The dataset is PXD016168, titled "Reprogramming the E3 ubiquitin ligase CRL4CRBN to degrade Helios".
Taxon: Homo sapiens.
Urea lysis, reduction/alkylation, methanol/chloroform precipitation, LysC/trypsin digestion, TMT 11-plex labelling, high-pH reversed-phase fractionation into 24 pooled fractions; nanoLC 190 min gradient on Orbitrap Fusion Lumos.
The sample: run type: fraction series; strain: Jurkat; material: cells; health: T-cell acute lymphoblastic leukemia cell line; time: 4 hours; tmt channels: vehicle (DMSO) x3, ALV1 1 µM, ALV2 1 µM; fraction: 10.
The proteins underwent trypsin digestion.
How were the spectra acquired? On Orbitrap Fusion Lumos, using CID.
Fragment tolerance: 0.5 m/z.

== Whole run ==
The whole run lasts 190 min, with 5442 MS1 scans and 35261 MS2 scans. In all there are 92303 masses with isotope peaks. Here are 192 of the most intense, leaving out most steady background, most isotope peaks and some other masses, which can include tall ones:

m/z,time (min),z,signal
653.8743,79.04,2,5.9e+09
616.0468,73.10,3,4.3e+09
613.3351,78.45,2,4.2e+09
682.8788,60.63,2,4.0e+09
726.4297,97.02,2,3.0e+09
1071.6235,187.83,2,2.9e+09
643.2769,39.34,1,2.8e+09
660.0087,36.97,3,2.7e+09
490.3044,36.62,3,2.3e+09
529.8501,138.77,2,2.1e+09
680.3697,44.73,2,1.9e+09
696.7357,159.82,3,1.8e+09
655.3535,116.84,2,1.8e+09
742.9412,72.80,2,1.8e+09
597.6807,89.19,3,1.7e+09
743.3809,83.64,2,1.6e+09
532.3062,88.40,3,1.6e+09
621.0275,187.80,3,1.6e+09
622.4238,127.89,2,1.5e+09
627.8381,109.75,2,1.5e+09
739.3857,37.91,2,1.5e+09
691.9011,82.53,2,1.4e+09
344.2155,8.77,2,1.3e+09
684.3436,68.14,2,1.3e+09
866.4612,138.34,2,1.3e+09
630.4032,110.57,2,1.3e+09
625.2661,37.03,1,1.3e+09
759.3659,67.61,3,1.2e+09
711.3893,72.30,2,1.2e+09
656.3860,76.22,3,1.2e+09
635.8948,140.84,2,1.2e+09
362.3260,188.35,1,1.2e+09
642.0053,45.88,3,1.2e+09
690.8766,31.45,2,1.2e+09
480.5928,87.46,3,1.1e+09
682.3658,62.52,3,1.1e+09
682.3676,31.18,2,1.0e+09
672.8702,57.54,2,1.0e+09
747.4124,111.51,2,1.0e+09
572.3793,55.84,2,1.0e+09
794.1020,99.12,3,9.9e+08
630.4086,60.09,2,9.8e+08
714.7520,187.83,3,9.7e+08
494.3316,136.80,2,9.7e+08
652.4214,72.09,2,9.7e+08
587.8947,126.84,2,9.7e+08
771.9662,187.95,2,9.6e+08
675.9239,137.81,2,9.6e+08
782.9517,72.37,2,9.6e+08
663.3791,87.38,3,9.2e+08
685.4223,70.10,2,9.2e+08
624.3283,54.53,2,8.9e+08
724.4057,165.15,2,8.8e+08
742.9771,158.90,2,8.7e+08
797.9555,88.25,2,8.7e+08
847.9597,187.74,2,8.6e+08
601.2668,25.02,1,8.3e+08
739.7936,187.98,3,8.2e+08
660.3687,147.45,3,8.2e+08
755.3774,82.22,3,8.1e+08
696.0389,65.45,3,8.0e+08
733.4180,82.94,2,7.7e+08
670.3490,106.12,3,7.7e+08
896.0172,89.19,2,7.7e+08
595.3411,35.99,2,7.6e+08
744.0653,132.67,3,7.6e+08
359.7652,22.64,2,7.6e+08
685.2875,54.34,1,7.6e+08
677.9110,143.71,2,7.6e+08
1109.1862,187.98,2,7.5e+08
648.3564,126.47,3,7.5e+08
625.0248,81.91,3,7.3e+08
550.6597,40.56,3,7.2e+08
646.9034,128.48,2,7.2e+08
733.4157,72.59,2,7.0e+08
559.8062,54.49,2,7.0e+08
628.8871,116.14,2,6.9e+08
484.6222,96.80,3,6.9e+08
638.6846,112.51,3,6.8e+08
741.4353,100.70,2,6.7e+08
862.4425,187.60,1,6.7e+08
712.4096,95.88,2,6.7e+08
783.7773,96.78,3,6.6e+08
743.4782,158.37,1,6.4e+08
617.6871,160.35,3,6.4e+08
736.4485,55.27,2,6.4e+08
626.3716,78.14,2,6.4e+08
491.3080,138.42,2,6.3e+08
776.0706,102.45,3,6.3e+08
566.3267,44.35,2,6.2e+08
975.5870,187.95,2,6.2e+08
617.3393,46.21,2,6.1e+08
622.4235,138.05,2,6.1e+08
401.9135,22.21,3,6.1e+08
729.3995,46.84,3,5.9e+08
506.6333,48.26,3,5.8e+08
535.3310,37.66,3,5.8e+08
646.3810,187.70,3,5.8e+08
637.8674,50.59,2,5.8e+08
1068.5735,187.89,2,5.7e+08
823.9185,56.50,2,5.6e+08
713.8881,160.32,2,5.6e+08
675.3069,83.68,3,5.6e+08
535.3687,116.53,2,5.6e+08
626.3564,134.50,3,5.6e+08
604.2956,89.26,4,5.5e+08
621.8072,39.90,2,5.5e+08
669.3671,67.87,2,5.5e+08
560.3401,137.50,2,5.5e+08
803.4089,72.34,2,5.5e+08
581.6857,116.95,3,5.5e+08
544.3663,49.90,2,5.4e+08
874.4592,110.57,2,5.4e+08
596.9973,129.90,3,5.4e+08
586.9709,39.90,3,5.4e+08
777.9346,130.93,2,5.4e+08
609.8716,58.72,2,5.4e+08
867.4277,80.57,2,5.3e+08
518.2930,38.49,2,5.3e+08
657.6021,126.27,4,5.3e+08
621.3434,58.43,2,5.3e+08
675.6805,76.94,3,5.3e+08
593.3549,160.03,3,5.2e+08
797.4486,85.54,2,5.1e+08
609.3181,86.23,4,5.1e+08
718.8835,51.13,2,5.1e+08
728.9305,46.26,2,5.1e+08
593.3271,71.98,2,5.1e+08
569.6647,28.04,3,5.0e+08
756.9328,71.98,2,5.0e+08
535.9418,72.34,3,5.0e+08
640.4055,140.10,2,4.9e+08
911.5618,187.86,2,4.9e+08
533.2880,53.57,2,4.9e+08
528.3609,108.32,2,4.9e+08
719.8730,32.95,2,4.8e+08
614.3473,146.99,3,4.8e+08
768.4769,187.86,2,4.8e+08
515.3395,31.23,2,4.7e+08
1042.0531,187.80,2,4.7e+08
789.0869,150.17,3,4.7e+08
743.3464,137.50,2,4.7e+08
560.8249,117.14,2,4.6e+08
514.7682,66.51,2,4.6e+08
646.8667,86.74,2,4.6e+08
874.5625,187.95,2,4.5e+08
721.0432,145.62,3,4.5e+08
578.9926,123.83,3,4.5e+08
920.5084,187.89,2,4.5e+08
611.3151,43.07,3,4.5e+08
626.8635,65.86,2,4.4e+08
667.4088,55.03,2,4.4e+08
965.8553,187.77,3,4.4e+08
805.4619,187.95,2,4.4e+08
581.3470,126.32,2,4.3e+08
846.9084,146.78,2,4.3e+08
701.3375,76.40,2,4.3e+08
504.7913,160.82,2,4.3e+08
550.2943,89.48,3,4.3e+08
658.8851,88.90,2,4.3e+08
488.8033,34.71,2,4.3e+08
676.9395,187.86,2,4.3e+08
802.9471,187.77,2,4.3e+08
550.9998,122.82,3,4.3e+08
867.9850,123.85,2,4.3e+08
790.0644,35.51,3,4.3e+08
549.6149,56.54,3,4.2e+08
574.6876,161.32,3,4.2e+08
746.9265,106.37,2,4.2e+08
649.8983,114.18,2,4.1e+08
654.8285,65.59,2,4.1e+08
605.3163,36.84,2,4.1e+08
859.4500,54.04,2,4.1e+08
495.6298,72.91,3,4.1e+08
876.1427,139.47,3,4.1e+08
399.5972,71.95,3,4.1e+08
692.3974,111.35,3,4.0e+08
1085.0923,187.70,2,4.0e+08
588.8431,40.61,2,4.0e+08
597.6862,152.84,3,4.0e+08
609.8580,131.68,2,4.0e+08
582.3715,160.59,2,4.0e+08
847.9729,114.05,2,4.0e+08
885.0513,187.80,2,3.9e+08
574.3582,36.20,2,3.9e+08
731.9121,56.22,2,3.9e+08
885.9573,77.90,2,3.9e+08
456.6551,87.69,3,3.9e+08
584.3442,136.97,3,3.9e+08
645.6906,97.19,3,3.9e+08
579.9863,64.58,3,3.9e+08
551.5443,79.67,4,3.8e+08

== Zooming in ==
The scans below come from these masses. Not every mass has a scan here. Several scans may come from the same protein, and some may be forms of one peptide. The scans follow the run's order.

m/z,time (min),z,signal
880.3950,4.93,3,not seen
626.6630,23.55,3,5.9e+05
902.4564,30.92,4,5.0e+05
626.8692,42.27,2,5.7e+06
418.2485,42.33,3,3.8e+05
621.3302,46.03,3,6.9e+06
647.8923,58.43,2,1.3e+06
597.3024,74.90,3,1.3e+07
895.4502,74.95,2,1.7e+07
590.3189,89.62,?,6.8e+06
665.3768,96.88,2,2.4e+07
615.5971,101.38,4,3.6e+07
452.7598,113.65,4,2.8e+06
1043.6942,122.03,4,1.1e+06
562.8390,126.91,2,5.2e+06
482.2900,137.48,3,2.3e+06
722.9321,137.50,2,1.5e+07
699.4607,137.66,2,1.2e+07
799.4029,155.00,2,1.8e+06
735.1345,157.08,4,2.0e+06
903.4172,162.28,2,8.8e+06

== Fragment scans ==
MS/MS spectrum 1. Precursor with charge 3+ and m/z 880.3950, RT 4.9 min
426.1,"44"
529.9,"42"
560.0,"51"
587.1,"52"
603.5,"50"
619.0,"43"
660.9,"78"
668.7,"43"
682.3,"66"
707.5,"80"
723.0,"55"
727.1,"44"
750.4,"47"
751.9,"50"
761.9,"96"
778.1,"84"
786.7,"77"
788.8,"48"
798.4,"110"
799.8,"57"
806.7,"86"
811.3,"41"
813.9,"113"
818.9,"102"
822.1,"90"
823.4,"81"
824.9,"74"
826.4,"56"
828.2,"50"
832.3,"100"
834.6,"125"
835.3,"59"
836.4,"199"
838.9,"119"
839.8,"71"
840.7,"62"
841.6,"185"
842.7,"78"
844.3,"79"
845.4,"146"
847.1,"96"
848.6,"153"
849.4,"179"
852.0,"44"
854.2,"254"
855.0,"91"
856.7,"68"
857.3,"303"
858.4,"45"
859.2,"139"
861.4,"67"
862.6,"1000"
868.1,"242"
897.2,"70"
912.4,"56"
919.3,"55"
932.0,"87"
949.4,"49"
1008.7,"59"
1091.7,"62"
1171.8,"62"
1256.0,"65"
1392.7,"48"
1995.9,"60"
Matched peaks: none made
Peptide matches: unknown

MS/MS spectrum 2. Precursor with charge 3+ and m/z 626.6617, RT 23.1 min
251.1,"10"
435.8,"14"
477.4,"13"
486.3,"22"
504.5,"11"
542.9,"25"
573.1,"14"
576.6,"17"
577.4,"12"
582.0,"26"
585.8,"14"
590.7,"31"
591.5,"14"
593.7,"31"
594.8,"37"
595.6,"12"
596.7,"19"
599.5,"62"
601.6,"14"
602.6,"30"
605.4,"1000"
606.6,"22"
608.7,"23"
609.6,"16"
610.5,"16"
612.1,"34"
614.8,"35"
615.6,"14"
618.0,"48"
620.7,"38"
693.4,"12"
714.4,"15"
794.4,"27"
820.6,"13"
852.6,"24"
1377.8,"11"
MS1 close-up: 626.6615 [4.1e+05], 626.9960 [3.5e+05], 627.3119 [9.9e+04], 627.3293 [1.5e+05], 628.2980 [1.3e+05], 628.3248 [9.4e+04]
Matched peaks:
* 794.4 = y(6)
* 486.3 = b(6)²⁺
* 542.9 = b(7)²⁺
* 593.7 = b(8)²⁺
* 620.7 = prec-H2O³⁺
Peptide matches:
  [+229.1629]-RDIQQTLTQNM[+15.9949]ER (prob. 90%)
Source protein: Exportin-5 (XPO5, Q9HAV4)

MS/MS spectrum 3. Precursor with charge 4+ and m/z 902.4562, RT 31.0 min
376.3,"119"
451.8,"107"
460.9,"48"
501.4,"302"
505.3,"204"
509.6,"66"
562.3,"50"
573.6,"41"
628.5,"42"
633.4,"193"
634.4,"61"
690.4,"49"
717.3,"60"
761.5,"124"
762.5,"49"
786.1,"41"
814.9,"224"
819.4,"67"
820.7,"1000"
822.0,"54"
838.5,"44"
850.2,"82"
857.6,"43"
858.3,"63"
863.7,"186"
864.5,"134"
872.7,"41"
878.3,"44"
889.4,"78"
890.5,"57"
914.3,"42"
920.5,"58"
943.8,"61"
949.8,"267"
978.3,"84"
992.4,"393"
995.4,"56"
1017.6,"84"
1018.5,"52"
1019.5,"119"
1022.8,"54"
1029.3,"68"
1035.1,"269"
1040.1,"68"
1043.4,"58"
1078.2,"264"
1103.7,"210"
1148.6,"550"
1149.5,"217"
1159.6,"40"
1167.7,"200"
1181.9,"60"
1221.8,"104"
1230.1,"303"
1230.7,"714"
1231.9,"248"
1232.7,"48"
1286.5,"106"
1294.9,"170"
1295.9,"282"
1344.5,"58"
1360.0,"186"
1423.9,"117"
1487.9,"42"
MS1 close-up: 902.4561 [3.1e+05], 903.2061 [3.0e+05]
Matched peaks:
* 376.3 = y(1)
* 505.3 = y(2)
* 633.4 = y(3)
* 761.5 = y(4)
* 889.4 = y(5)
* 1017.6 = y(6)
* 1230.1 = y(18)²⁺
* 820.7 = y(18)³⁺
* 1294.9 = y(19)²⁺
* 863.7 = y(19)³⁺
* 1344.5 = y(20)²⁺
* 562.3 = b(3)
* 690.4 = b(4)
* 819.4 = b(5)
* 920.5 = b(6)
* 1019.5 = b(7)
* 1148.6 = b(8)
* 1103.7 = b(17)²⁺
* 1167.7 = b(18)²⁺
* 1295.9 = b(20)²⁺
* 1360.0 = b(21)²⁺
* 1423.9 = b(22)²⁺
* 1487.9 = b(23)²⁺
* 634.4 = y(3) 13C
* 762.5 = y(4) 13C
* 890.5 = y(5) 13C
* 1149.5 = b(8) 13C
Peptide matches:
  [+229.1629]-ATC[+57.0215]QETVEPPQTLHQQQQQQQQQQEK[+229.1629] (prob. 99%)
Source protein: mRNA-decapping enzyme 1B (DCP1B, Q8IZD4)

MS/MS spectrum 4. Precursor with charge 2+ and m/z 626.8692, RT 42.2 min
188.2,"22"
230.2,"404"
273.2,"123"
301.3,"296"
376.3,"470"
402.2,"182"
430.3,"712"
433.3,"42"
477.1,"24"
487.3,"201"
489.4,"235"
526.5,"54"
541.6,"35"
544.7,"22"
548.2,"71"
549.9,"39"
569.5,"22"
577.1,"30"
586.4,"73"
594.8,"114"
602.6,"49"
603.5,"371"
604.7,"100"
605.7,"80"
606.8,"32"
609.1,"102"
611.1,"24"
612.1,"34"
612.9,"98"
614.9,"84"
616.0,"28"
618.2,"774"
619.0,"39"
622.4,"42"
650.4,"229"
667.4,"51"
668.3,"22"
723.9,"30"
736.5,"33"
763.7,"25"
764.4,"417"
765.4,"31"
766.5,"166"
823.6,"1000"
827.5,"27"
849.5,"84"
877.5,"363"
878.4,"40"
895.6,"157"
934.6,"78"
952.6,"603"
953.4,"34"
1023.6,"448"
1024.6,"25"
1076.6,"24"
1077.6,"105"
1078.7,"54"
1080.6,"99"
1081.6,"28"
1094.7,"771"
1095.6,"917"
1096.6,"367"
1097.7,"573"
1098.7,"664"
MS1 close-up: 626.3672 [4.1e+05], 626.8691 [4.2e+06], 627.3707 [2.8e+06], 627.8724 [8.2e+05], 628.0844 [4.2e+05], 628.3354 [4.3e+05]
Matched peaks:
* 376.3 = y(1)
* 489.4 = y(2)
* 603.5 = y(3)
* 766.5 = y(4)
* 823.6 = y(5)
* 952.6 = y(6)
* 301.3 = b(1)
* 430.3 = b(2)
* 487.3 = b(3)
* 650.4 = b(4)
* 764.4 = b(5)
* 877.5 = b(6)
* 586.4 = y(3)-NH3
* 934.6 = y(6)-H2O
* 273.2 = a(1)
* 402.2 = a(2)
* 622.4 = a(4)
* 736.5 = a(5)
* 849.5 = a(6)
* 618.2 = prec-H2O²⁺
* 604.7 = y(3) 13C
* 765.4 = b(5) 13C
* 878.4 = b(6) 13C
* 953.4 = y(6) 13C
Peptide matches:
  [+229.1629]-AEGYNLK[+229.1629] (prob. 99%)
Source protein: Serine/threonine-protein phosphatase 2A 55 kDa regulatory subunit B delta isoform (PPP2R2D, Q66LE6)

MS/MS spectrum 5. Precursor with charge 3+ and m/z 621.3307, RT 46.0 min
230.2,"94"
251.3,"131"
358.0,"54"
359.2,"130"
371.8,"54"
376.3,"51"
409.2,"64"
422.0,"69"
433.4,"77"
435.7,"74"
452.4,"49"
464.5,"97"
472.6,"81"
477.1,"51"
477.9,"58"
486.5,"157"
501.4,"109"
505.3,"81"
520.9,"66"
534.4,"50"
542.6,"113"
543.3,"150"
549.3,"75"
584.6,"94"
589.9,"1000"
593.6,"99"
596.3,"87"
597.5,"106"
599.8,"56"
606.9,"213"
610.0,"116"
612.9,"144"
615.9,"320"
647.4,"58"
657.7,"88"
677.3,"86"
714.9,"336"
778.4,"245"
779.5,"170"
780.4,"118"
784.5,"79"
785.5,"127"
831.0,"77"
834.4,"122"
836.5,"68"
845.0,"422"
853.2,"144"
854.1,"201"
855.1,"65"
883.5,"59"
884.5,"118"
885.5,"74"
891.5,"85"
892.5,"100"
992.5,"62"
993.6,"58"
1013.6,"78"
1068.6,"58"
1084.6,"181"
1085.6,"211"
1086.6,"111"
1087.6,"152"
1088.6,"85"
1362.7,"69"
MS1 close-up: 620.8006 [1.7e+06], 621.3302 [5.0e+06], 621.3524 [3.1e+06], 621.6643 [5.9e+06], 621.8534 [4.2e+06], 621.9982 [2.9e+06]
Compared with scan 2, the neutral mass is about 15.99 Da lighter. The peaks in common include scan 2's b(6)²⁺ and b(8)²⁺. Moved by the same mass: that scan's y(6) to 778.4.
Matched peaks:
* 549.3 = y(4)
* 677.3 = y(5)
* 778.4 = y(6)
* 891.5 = y(7)
* 992.5 = y(8)
* 501.4 = b(2)
* 251.3 = b(2)²⁺
* 371.8 = b(4)²⁺
* 486.5 = b(6)²⁺
* 1084.6 = b(7)
* 593.6 = b(8)²⁺
* 657.7 = b(9)²⁺
* 714.9 = b(10)²⁺
* 596.3 = b(3)-H2O
* 597.5 = b(3)-NH3
* 584.6 = b(8)-H2O²⁺
Peptide matches:
  [+229.1629]-RDIQQTLTQNMER (prob. 99%)
Source protein: Exportin-5 (XPO5, Q9HAV4)

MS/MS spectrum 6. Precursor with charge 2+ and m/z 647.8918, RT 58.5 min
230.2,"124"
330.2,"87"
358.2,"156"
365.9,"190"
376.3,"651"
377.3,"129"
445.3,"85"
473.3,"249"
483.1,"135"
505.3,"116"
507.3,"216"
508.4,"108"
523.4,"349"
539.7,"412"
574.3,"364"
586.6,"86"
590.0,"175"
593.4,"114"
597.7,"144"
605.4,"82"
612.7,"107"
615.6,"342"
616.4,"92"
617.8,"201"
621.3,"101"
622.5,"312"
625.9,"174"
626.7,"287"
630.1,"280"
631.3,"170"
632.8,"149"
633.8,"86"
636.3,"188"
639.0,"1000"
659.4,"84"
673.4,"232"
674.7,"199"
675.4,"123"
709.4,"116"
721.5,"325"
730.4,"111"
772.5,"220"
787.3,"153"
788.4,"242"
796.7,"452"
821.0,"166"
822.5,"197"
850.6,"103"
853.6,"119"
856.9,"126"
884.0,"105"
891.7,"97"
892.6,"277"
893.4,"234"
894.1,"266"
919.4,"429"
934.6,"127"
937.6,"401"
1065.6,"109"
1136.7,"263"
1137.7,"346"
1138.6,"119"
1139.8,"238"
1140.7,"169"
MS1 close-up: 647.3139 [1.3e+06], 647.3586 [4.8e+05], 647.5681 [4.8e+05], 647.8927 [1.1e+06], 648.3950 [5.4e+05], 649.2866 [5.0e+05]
Matched peaks:
* 376.3 = y(1)
* 523.4 = y(2)
* 622.5 = y(3)
* 721.5 = y(4)
* 850.6 = y(5)
* 937.6 = y(6)
* 358.2 = b(1)
* 445.3 = b(2)
* 574.3 = b(3)
* 673.4 = b(4)
* 772.5 = b(5)
* 919.4 = b(6)
* 505.3 = y(2)-H2O
* 605.4 = y(3)-NH3
* 330.2 = a(1)
* 639.0 = prec-H2O²⁺
* 377.3 = y(1) 13C
Peptide matches:
  [+229.1629]-QSEVVFK[+229.1629] (prob. 90%)

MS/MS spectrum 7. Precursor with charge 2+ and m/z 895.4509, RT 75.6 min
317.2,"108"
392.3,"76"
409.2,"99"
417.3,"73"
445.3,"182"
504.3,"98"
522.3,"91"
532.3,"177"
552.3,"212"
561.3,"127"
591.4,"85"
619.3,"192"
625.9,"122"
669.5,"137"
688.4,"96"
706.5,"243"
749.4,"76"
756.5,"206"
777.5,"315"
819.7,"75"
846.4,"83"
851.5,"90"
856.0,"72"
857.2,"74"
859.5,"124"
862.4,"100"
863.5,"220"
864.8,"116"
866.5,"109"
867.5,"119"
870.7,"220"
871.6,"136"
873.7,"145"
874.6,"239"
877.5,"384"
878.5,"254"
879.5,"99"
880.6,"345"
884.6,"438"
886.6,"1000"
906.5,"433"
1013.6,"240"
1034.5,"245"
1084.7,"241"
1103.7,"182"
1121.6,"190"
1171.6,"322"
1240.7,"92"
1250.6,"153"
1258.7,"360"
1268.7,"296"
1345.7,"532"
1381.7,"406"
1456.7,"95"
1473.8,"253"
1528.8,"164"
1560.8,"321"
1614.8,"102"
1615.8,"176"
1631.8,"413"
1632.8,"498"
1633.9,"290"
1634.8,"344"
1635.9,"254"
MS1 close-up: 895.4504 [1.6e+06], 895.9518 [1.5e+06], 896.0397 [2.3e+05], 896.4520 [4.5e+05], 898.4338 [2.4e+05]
Matched peaks:
* 409.2 = y(3)
* 522.3 = y(4)
* 669.5 = y(5)
* 756.5 = y(6)
* 884.6 = y(7)
* 1013.6 = y(8)
* 1084.7 = y(9)
* 1171.6 = y(10)
* 1258.7 = y(11)
* 1345.7 = y(12)
* 1473.8 = y(13)
* 317.2 = b(1)
* 445.3 = b(2)
* 532.3 = b(3)
* 619.3 = b(4)
* 706.5 = b(5)
* 777.5 = b(6)
* 906.5 = b(7)
* 1034.5 = b(8)
* 1121.6 = b(9)
* 1268.7 = b(10)
* 1381.7 = b(11)
* 1528.8 = b(12)
* 1615.8 = b(13)
* 392.3 = y(3)-NH3
* 866.5 = y(7)-H2O
* 1456.7 = y(13)-NH3
* 688.4 = b(5)-H2O
* 1103.7 = b(9)-H2O
* 1250.6 = b(10)-H2O
* 417.3 = a(2)
* 591.4 = a(4)
* 749.4 = a(6)
* 504.3 = a(3) or y(4)-H2O
* 1240.7 = y(11)-H2O or a(10)
* 886.6 = prec-H2O²⁺
Peptide matches:
  [+229.1629]-SQSSSAEQSFLFSR (prob. 99%)
Source protein: Mitotic spindle assembly checkpoint protein MAD1 (MAD1L1, Q9Y6D9)

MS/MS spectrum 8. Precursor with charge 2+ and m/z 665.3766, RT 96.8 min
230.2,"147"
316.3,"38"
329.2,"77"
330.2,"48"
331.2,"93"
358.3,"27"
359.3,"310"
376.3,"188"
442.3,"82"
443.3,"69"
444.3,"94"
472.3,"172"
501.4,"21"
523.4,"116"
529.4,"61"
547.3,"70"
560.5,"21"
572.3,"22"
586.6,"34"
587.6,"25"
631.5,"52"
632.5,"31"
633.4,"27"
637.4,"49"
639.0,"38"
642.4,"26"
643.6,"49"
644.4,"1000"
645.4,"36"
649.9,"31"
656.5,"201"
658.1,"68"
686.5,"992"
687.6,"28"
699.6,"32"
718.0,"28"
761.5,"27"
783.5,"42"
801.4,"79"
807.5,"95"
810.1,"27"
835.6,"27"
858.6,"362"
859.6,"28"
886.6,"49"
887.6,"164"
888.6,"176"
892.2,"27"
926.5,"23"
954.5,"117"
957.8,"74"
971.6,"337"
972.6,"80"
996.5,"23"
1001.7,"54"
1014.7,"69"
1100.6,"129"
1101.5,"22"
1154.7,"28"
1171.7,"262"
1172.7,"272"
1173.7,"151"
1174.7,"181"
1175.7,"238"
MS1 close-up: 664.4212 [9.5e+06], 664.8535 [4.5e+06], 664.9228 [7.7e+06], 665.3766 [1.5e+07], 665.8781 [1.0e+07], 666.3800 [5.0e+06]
Matched peaks:
* 376.3 = y(1)
* 523.4 = y(2)
* 686.5 = y(3)
* 801.4 = y(4)
* 858.6 = y(5)
* 971.6 = y(6)
* 359.3 = b(1)
* 472.3 = b(2)
* 529.4 = b(3)
* 644.4 = b(4)
* 807.5 = b(5)
* 954.5 = b(6)
* 358.3 = y(1)-H2O
* 783.5 = y(4)-H2O
* 331.2 = a(1)
* 444.3 = a(2)
* 501.4 = a(3)
* 926.5 = a(6)
* 656.5 = prec-H2O²⁺
* 645.4 = b(4) 13C
* 687.6 = y(3) 13C
* 859.6 = y(5) 13C
* 972.6 = y(6) 13C
Peptide matches:
  [+229.1629]-EIGDYFK[+229.1629] (prob. 99%)
Source protein: tRNA (32-2'-O)-methyltransferase regulator THADA (THADA, Q6YHU6)

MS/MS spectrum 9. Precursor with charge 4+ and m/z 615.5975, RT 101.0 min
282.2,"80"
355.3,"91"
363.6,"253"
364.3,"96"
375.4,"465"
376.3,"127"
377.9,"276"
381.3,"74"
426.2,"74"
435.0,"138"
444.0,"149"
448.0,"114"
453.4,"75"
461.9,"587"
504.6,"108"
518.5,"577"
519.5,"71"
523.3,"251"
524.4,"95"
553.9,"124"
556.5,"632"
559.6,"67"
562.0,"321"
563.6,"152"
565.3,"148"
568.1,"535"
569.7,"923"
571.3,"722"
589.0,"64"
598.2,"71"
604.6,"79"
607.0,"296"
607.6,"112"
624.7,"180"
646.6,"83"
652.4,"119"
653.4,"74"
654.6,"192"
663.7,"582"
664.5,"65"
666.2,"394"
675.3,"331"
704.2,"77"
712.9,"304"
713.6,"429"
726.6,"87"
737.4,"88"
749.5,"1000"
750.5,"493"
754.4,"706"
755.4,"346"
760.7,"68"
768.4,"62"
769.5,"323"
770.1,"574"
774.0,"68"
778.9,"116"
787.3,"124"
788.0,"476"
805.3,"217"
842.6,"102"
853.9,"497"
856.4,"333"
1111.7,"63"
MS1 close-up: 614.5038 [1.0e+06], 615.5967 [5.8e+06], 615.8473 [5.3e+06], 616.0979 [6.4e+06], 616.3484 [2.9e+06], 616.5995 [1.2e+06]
Matched peaks:
* 523.3 = y(2)
* 652.4 = y(3)
* 749.5 = y(4)
* 375.4 = y(4)²⁺
* 444.0 = y(5)²⁺
* 1111.7 = y(7)
* 556.5 = y(7)²⁺
* 607.0 = y(8)²⁺
* 663.7 = y(9)²⁺
* 712.9 = y(10)²⁺
* 769.5 = y(11)²⁺
* 805.3 = y(12)²⁺
* 853.9 = y(13)²⁺
* 569.7 = y(13)³⁺
* 754.4 = b(4)
* 377.9 = b(4)²⁺
* 426.2 = b(5)²⁺
* 461.9 = b(6)²⁺
* 518.5 = b(7)²⁺
* 568.1 = b(8)²⁺
* 624.7 = b(9)²⁺
* 675.3 = b(10)²⁺
* 787.3 = b(12)²⁺
* 856.4 = b(13)²⁺
* 571.3 = b(13)³⁺
* 646.6 = b(15)³⁺
* 654.6 = y(9)-H2O²⁺
* 737.4 = b(4)-NH3
* 778.9 = b(12)-NH3²⁺ or b(12)-H2O²⁺
* 524.4 = y(2) 13C
* 750.5 = y(4) 13C
* 755.4 = b(4) 13C
Peptide matches:
  [+229.1629]-LC[+57.0215]NHPALVLTPQHPEFK[+229.1629] (prob. 99%)
Source protein: TATA-binding protein-associated factor 172 (BTAF1, O14981)

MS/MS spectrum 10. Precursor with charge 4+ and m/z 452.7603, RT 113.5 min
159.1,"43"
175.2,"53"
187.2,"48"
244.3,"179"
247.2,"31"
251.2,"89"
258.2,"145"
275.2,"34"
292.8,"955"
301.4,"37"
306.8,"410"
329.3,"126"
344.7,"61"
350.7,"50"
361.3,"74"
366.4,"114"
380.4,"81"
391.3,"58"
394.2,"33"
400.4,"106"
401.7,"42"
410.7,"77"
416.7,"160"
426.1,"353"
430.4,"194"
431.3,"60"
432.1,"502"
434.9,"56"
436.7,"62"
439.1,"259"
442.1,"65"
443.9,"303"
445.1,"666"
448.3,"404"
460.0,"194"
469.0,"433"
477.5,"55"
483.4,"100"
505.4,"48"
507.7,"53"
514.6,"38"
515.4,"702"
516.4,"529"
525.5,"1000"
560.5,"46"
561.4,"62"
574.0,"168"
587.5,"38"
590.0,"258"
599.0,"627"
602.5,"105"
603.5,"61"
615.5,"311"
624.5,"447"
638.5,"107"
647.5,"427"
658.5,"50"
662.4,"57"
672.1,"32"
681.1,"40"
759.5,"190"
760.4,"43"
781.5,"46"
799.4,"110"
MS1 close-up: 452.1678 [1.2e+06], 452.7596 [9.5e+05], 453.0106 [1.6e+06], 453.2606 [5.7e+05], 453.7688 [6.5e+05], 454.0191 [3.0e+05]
Matched peaks:
* 175.2 = y(1)
* 361.3 = y(3)
* 448.3 = y(4)
* 561.4 = y(5)
* 662.4 = y(6)
* 799.4 = y(7)
* 400.4 = y(7)²⁺
* 469.0 = y(8)²⁺
* 525.5 = y(9)²⁺
* 599.0 = y(10)²⁺
* 647.5 = y(11)²⁺
* 432.1 = y(11)³⁺
* 329.3 = b(1)
* 515.4 = b(2)
* 258.2 = b(2)²⁺
* 759.5 = b(4)
* 380.4 = b(4)²⁺
* 505.4 = b(6)²⁺
* 574.0 = b(7)²⁺
* 624.5 = b(8)²⁺
* 416.7 = b(8)³⁺
* 681.1 = b(9)²⁺
* 483.4 = b(10)³⁺
* 430.4 = y(4)-H2O
* 460.0 = y(8)-H2O²⁺
* 590.0 = y(10)-H2O²⁺
* 638.5 = y(11)-H2O²⁺
* 615.5 = b(8)-H2O²⁺
* 301.4 = a(1)
* 159.1 = Imm-W
* 760.4 = b(4) 13C
Peptide matches:
  [+229.1629]-VWPFLHHTISSVR (prob. 99%)
Source protein: TATA-binding protein-associated factor 172 (BTAF1, O14981)

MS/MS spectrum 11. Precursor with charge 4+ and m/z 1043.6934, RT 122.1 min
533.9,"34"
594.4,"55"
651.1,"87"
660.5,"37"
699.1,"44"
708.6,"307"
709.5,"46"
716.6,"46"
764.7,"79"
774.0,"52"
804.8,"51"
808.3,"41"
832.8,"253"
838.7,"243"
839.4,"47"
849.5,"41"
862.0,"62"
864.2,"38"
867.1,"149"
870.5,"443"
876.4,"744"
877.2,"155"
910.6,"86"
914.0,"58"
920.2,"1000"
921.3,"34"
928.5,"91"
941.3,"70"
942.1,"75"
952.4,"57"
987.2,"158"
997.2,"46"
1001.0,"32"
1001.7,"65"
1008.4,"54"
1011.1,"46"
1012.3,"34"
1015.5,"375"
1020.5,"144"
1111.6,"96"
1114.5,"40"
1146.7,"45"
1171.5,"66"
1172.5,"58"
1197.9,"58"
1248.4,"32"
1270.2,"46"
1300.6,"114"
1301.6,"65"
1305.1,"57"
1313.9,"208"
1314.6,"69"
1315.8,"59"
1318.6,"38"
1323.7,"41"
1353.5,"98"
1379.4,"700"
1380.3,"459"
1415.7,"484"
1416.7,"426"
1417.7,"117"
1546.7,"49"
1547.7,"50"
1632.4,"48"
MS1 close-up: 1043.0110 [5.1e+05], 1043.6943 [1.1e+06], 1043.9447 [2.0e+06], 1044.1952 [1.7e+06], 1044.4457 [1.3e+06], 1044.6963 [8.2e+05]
Matched peaks:
* 1114.5 = y(10)
* 1171.5 = y(11)
* 1318.6 = y(12)
* 1415.7 = y(13)
* 708.6 = y(13)²⁺
* 1546.7 = y(14)
* 774.0 = y(14)²⁺
* 839.4 = b(6)
* 910.6 = b(7)
* 533.9 = b(9)²⁺
* 838.7 = b(22)³⁺
* 876.4 = b(23)³⁺
* 1379.4 = b(24)²⁺
* 920.2 = b(24)³⁺
* 1020.5 = b(27)³⁺
* 1300.6 = y(12)-H2O
* 1313.9 = b(23)²⁺ or y(24)-H2O²⁺
* 1172.5 = y(11) 13C
* 1301.6 = y(12)-H2O 13C
* 1416.7 = y(13) 13C
* 1547.7 = y(14) 13C
Peptide matches:
  [+229.1629]-EQAGSHAGVC[+57.0215]EGDGC[+57.0215]HPDASC[+57.0215]TLMPFGASDC[+57.0215]VTDHLP (prob. 90%)
Source protein: Isoform 2 of SH2B adapter protein 1 (SH2B1, Q9NRF2-2)

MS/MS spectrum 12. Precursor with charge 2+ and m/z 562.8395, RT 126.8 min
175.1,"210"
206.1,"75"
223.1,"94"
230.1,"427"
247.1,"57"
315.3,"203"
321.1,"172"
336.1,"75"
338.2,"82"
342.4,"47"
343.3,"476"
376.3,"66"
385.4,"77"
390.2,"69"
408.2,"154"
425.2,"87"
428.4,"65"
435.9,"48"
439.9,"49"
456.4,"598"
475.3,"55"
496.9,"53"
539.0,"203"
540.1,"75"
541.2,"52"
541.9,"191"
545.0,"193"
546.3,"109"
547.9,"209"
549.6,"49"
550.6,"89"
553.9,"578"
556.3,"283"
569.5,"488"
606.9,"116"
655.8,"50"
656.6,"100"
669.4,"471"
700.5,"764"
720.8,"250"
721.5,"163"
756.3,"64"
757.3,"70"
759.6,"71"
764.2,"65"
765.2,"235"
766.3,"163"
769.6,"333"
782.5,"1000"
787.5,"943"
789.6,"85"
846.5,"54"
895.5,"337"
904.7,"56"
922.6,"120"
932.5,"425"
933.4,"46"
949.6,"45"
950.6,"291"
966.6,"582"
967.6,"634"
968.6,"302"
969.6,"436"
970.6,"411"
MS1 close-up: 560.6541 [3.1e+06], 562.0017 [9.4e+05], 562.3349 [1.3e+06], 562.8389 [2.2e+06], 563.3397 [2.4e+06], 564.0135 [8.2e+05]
Matched peaks:
* 175.1 = y(1)
* 338.2 = y(2)
* 425.2 = y(3)
* 556.3 = y(4)
* 669.4 = y(5)
* 782.5 = y(6)
* 343.3 = b(1)
* 456.4 = b(2)
* 569.5 = b(3)
* 700.5 = b(4)
* 787.5 = b(5)
* 950.6 = b(6)
* 321.1 = y(2)-NH3
* 408.2 = y(3)-NH3
* 932.5 = b(6)-H2O
* 315.3 = a(1)
* 428.4 = a(2)
* 759.6 = a(5)
* 922.6 = a(6)
* 553.9 = prec-H2O²⁺
* 933.4 = b(6)-H2O 13C
Peptide matches:
  [+229.1629]-LLLMSYR (prob. 99%)
Source protein: tRNA (32-2'-O)-methyltransferase regulator THADA (THADA, Q6YHU6)

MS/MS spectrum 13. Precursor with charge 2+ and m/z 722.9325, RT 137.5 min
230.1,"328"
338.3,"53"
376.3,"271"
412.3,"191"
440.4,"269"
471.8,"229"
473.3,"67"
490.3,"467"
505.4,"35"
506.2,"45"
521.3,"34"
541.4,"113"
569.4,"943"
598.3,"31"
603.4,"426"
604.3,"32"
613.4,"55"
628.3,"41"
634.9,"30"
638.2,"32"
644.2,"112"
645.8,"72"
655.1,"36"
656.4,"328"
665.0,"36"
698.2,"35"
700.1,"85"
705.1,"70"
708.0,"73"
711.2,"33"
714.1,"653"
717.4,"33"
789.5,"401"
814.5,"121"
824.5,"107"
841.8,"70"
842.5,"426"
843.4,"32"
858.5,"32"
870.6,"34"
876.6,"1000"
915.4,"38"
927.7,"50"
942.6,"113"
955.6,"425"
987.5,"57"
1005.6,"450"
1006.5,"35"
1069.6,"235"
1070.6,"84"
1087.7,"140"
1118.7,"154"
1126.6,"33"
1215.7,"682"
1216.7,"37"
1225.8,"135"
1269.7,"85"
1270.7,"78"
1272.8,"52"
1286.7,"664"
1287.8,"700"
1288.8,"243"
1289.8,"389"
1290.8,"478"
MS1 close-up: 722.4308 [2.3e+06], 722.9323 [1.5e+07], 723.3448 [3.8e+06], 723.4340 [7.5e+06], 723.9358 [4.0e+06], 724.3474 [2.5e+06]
Matched peaks:
* 376.3 = y(1)
* 490.3 = y(2)
* 603.4 = y(3)
* 789.5 = y(4)
* 876.6 = y(5)
* 1005.6 = y(6)
* 1118.7 = y(7)
* 440.4 = b(2)
* 569.4 = b(3)
* 656.4 = b(4)
* 842.5 = b(5)
* 955.6 = b(6)
* 1069.6 = b(7)
* 473.3 = y(2)-NH3
* 858.5 = y(5)-H2O
* 824.5 = b(5)-H2O
* 412.3 = a(2)
* 541.4 = a(3)
* 814.5 = a(5)
* 927.7 = a(6)
* 714.1 = prec-H2O²⁺
* 604.3 = y(3) 13C
* 843.4 = b(5) 13C
* 1006.5 = y(6) 13C
* 1070.6 = b(7) 13C
Peptide matches:
  [+229.1629]-PLESWINK[+229.1629] (prob. 99%)
Source protein: mRNA-decapping enzyme 1B (DCP1B, Q8IZD4)

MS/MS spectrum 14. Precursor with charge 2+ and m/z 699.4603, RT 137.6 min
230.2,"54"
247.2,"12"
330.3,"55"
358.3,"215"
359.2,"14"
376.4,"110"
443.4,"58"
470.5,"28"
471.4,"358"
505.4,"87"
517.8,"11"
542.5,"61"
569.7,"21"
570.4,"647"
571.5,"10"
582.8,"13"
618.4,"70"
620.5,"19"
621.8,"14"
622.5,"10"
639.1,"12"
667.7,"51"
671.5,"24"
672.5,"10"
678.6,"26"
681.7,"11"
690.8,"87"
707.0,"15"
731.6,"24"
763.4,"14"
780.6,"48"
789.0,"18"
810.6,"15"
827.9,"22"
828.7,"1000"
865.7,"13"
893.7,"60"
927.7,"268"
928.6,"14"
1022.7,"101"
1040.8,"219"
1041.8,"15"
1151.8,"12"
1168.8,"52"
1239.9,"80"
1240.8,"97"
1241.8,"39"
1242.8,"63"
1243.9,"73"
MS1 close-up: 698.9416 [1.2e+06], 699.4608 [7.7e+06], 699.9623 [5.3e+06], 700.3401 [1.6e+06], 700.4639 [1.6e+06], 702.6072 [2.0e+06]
Matched peaks:
* 376.4 = y(1)
* 505.4 = y(2)
* 618.4 = y(3)
* 731.6 = y(4)
* 828.7 = y(5)
* 927.7 = y(6)
* 1040.8 = y(7)
* 358.3 = b(1)
* 471.4 = b(2)
* 570.4 = b(3)
* 667.7 = b(4)
* 780.6 = b(5)
* 893.7 = b(6)
* 1022.7 = b(7)
* 810.6 = y(5)-H2O
* 330.3 = a(1)
* 443.4 = a(2)
* 542.5 = a(3)
* 690.8 = prec-H2O²⁺
* 359.2 = b(1) 13C
* 571.5 = b(3) 13C
* 928.6 = y(6) 13C
* 1041.8 = y(7) 13C
Peptide matches:
  [+229.1629]-QIVPLLEK[+229.1629] (prob. 99%)
Source protein: tRNA (32-2'-O)-methyltransferase regulator THADA (THADA, Q6YHU6)

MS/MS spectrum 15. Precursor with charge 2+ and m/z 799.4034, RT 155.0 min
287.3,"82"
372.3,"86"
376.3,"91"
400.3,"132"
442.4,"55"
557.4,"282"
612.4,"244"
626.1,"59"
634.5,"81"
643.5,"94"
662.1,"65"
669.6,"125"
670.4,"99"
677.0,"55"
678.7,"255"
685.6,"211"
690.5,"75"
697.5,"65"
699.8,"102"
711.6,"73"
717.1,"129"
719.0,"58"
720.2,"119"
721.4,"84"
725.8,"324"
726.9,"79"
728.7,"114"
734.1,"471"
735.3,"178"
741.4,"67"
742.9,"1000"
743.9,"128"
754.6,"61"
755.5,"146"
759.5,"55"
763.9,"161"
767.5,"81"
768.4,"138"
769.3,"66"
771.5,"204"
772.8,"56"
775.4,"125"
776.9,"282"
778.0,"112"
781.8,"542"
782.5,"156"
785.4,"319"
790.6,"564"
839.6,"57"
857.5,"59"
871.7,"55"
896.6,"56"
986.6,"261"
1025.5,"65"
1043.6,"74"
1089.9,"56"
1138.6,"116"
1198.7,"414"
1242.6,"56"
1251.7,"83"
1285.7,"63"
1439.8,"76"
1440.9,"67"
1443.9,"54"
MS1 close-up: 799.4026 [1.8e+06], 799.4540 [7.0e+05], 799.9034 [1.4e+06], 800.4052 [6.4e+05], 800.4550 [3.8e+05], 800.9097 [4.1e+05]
Matched peaks: none made
Peptide matches: not identified

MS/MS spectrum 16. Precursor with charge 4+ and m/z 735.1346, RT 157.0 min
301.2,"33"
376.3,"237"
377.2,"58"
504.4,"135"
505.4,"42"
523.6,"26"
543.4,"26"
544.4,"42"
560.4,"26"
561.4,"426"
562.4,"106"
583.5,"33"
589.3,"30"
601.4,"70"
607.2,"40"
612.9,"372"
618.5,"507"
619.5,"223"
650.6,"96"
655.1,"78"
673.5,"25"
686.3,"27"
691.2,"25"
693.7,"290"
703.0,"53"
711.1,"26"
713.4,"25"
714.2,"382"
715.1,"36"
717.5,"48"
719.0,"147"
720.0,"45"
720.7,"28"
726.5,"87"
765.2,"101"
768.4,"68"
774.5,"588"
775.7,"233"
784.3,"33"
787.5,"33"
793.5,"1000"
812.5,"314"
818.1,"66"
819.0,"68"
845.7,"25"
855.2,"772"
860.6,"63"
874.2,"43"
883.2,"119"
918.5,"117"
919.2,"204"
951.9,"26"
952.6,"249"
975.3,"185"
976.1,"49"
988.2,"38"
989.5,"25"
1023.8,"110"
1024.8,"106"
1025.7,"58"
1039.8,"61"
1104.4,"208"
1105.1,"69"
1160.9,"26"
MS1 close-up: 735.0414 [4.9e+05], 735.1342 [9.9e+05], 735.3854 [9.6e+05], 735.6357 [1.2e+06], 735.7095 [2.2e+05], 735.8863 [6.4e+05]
Matched peaks:
* 376.3 = y(1)
* 504.4 = y(2)
* 561.4 = y(3)
* 618.5 = y(4)
* 860.6 = y(6)
* 989.5 = y(7)
* 719.0 = b(11)²⁺
* 883.2 = b(14)²⁺
* 918.5 = b(15)²⁺
* 612.9 = b(15)³⁺
* 975.3 = b(16)²⁺
* 650.6 = b(16)³⁺
* 1039.8 = b(17)²⁺
* 693.7 = b(17)³⁺
* 1104.4 = b(18)²⁺
* 1160.9 = b(19)²⁺
* 774.5 = b(19)³⁺
* 793.5 = b(20)³⁺
* 812.5 = b(21)³⁺
* 855.2 = b(22)³⁺
* 543.4 = y(3)-H2O
* 544.4 = y(3)-NH3
* 601.4 = y(4)-NH3
* 301.2 = a(1)
* 377.2 = y(1) 13C
* 505.4 = y(2) 13C
* 562.4 = y(3) 13C
Peptide matches:
  [+229.1629]-VHSHSAEMEAQLSQALEELGGQK[+229.1629] (prob. 99%)
Source protein: Mitotic spindle assembly checkpoint protein MAD1 (MAD1L1, Q9Y6D9)

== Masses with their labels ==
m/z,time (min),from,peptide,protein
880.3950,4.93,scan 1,unassigned,-
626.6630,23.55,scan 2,[+229.1629]-RDIQQTLTQNM[+15.9949]ER,XPO5
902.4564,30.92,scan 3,[+229.1629]-ATC[+57.0215]QETVEPPQTLHQQQQQQQQQQEK[+229.1629],DCP1B
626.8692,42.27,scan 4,[+229.1629]-AEGYNLK[+229.1629],PPP2R2D
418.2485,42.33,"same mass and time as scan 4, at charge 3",[+229.1629]-AEGYNLK[+229.1629],PPP2R2D
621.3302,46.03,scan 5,[+229.1629]-RDIQQTLTQNMER,XPO5
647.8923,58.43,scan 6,[+229.1629]-QSEVVFK[+229.1629],-
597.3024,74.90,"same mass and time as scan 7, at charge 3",[+229.1629]-SQSSSAEQSFLFSR,MAD1L1
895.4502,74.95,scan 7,[+229.1629]-SQSSSAEQSFLFSR,MAD1L1
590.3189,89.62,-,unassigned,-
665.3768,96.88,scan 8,[+229.1629]-EIGDYFK[+229.1629],THADA
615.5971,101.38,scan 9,[+229.1629]-LC[+57.0215]NHPALVLTPQHPEFK[+229.1629],BTAF1
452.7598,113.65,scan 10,[+229.1629]-VWPFLHHTISSVR,BTAF1
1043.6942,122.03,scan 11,[+229.1629]-EQAGSHAGVC[+57.0215]EGDGC[+57.0215]HPDASC[+57.0215]TLMPFGASDC[+57.0215]VTDHLP,SH2B1
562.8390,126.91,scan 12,[+229.1629]-LLLMSYR,THADA
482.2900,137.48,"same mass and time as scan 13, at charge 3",[+229.1629]-PLESWINK[+229.1629],DCP1B
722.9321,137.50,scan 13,[+229.1629]-PLESWINK[+229.1629],DCP1B
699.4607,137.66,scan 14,[+229.1629]-QIVPLLEK[+229.1629],THADA
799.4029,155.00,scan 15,unassigned,-
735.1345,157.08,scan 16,[+229.1629]-VHSHSAEMEAQLSQALEELGGQK[+229.1629],MAD1L1
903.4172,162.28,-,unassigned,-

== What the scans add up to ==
- Scans 3 and 13: 2 peptides of mRNA-decapping enzyme 1B (DCP1B, Q8IZD4). These scans cover residues 238-263 and 489-496 of its 617 residues.
- Scans 7 and 16: 2 peptides of Mitotic spindle assembly checkpoint protein MAD1 (MAD1L1, Q9Y6D9). These scans cover residues 445-467 and 482-495 of its 718 residues.
- Scans 8, 12 and 14: 3 peptides of tRNA (32-2'-O)-methyltransferase regulator THADA (THADA, Q6YHU6). These scans cover residues 57-64, 952-958 and 1091-1097 of its 1953 residues.
- Scans 9 and 10: 2 peptides of TATA-binding protein-associated factor 172 (BTAF1, O14981). These scans cover residues 522-534 and 1578-1594 of its 1849 residues.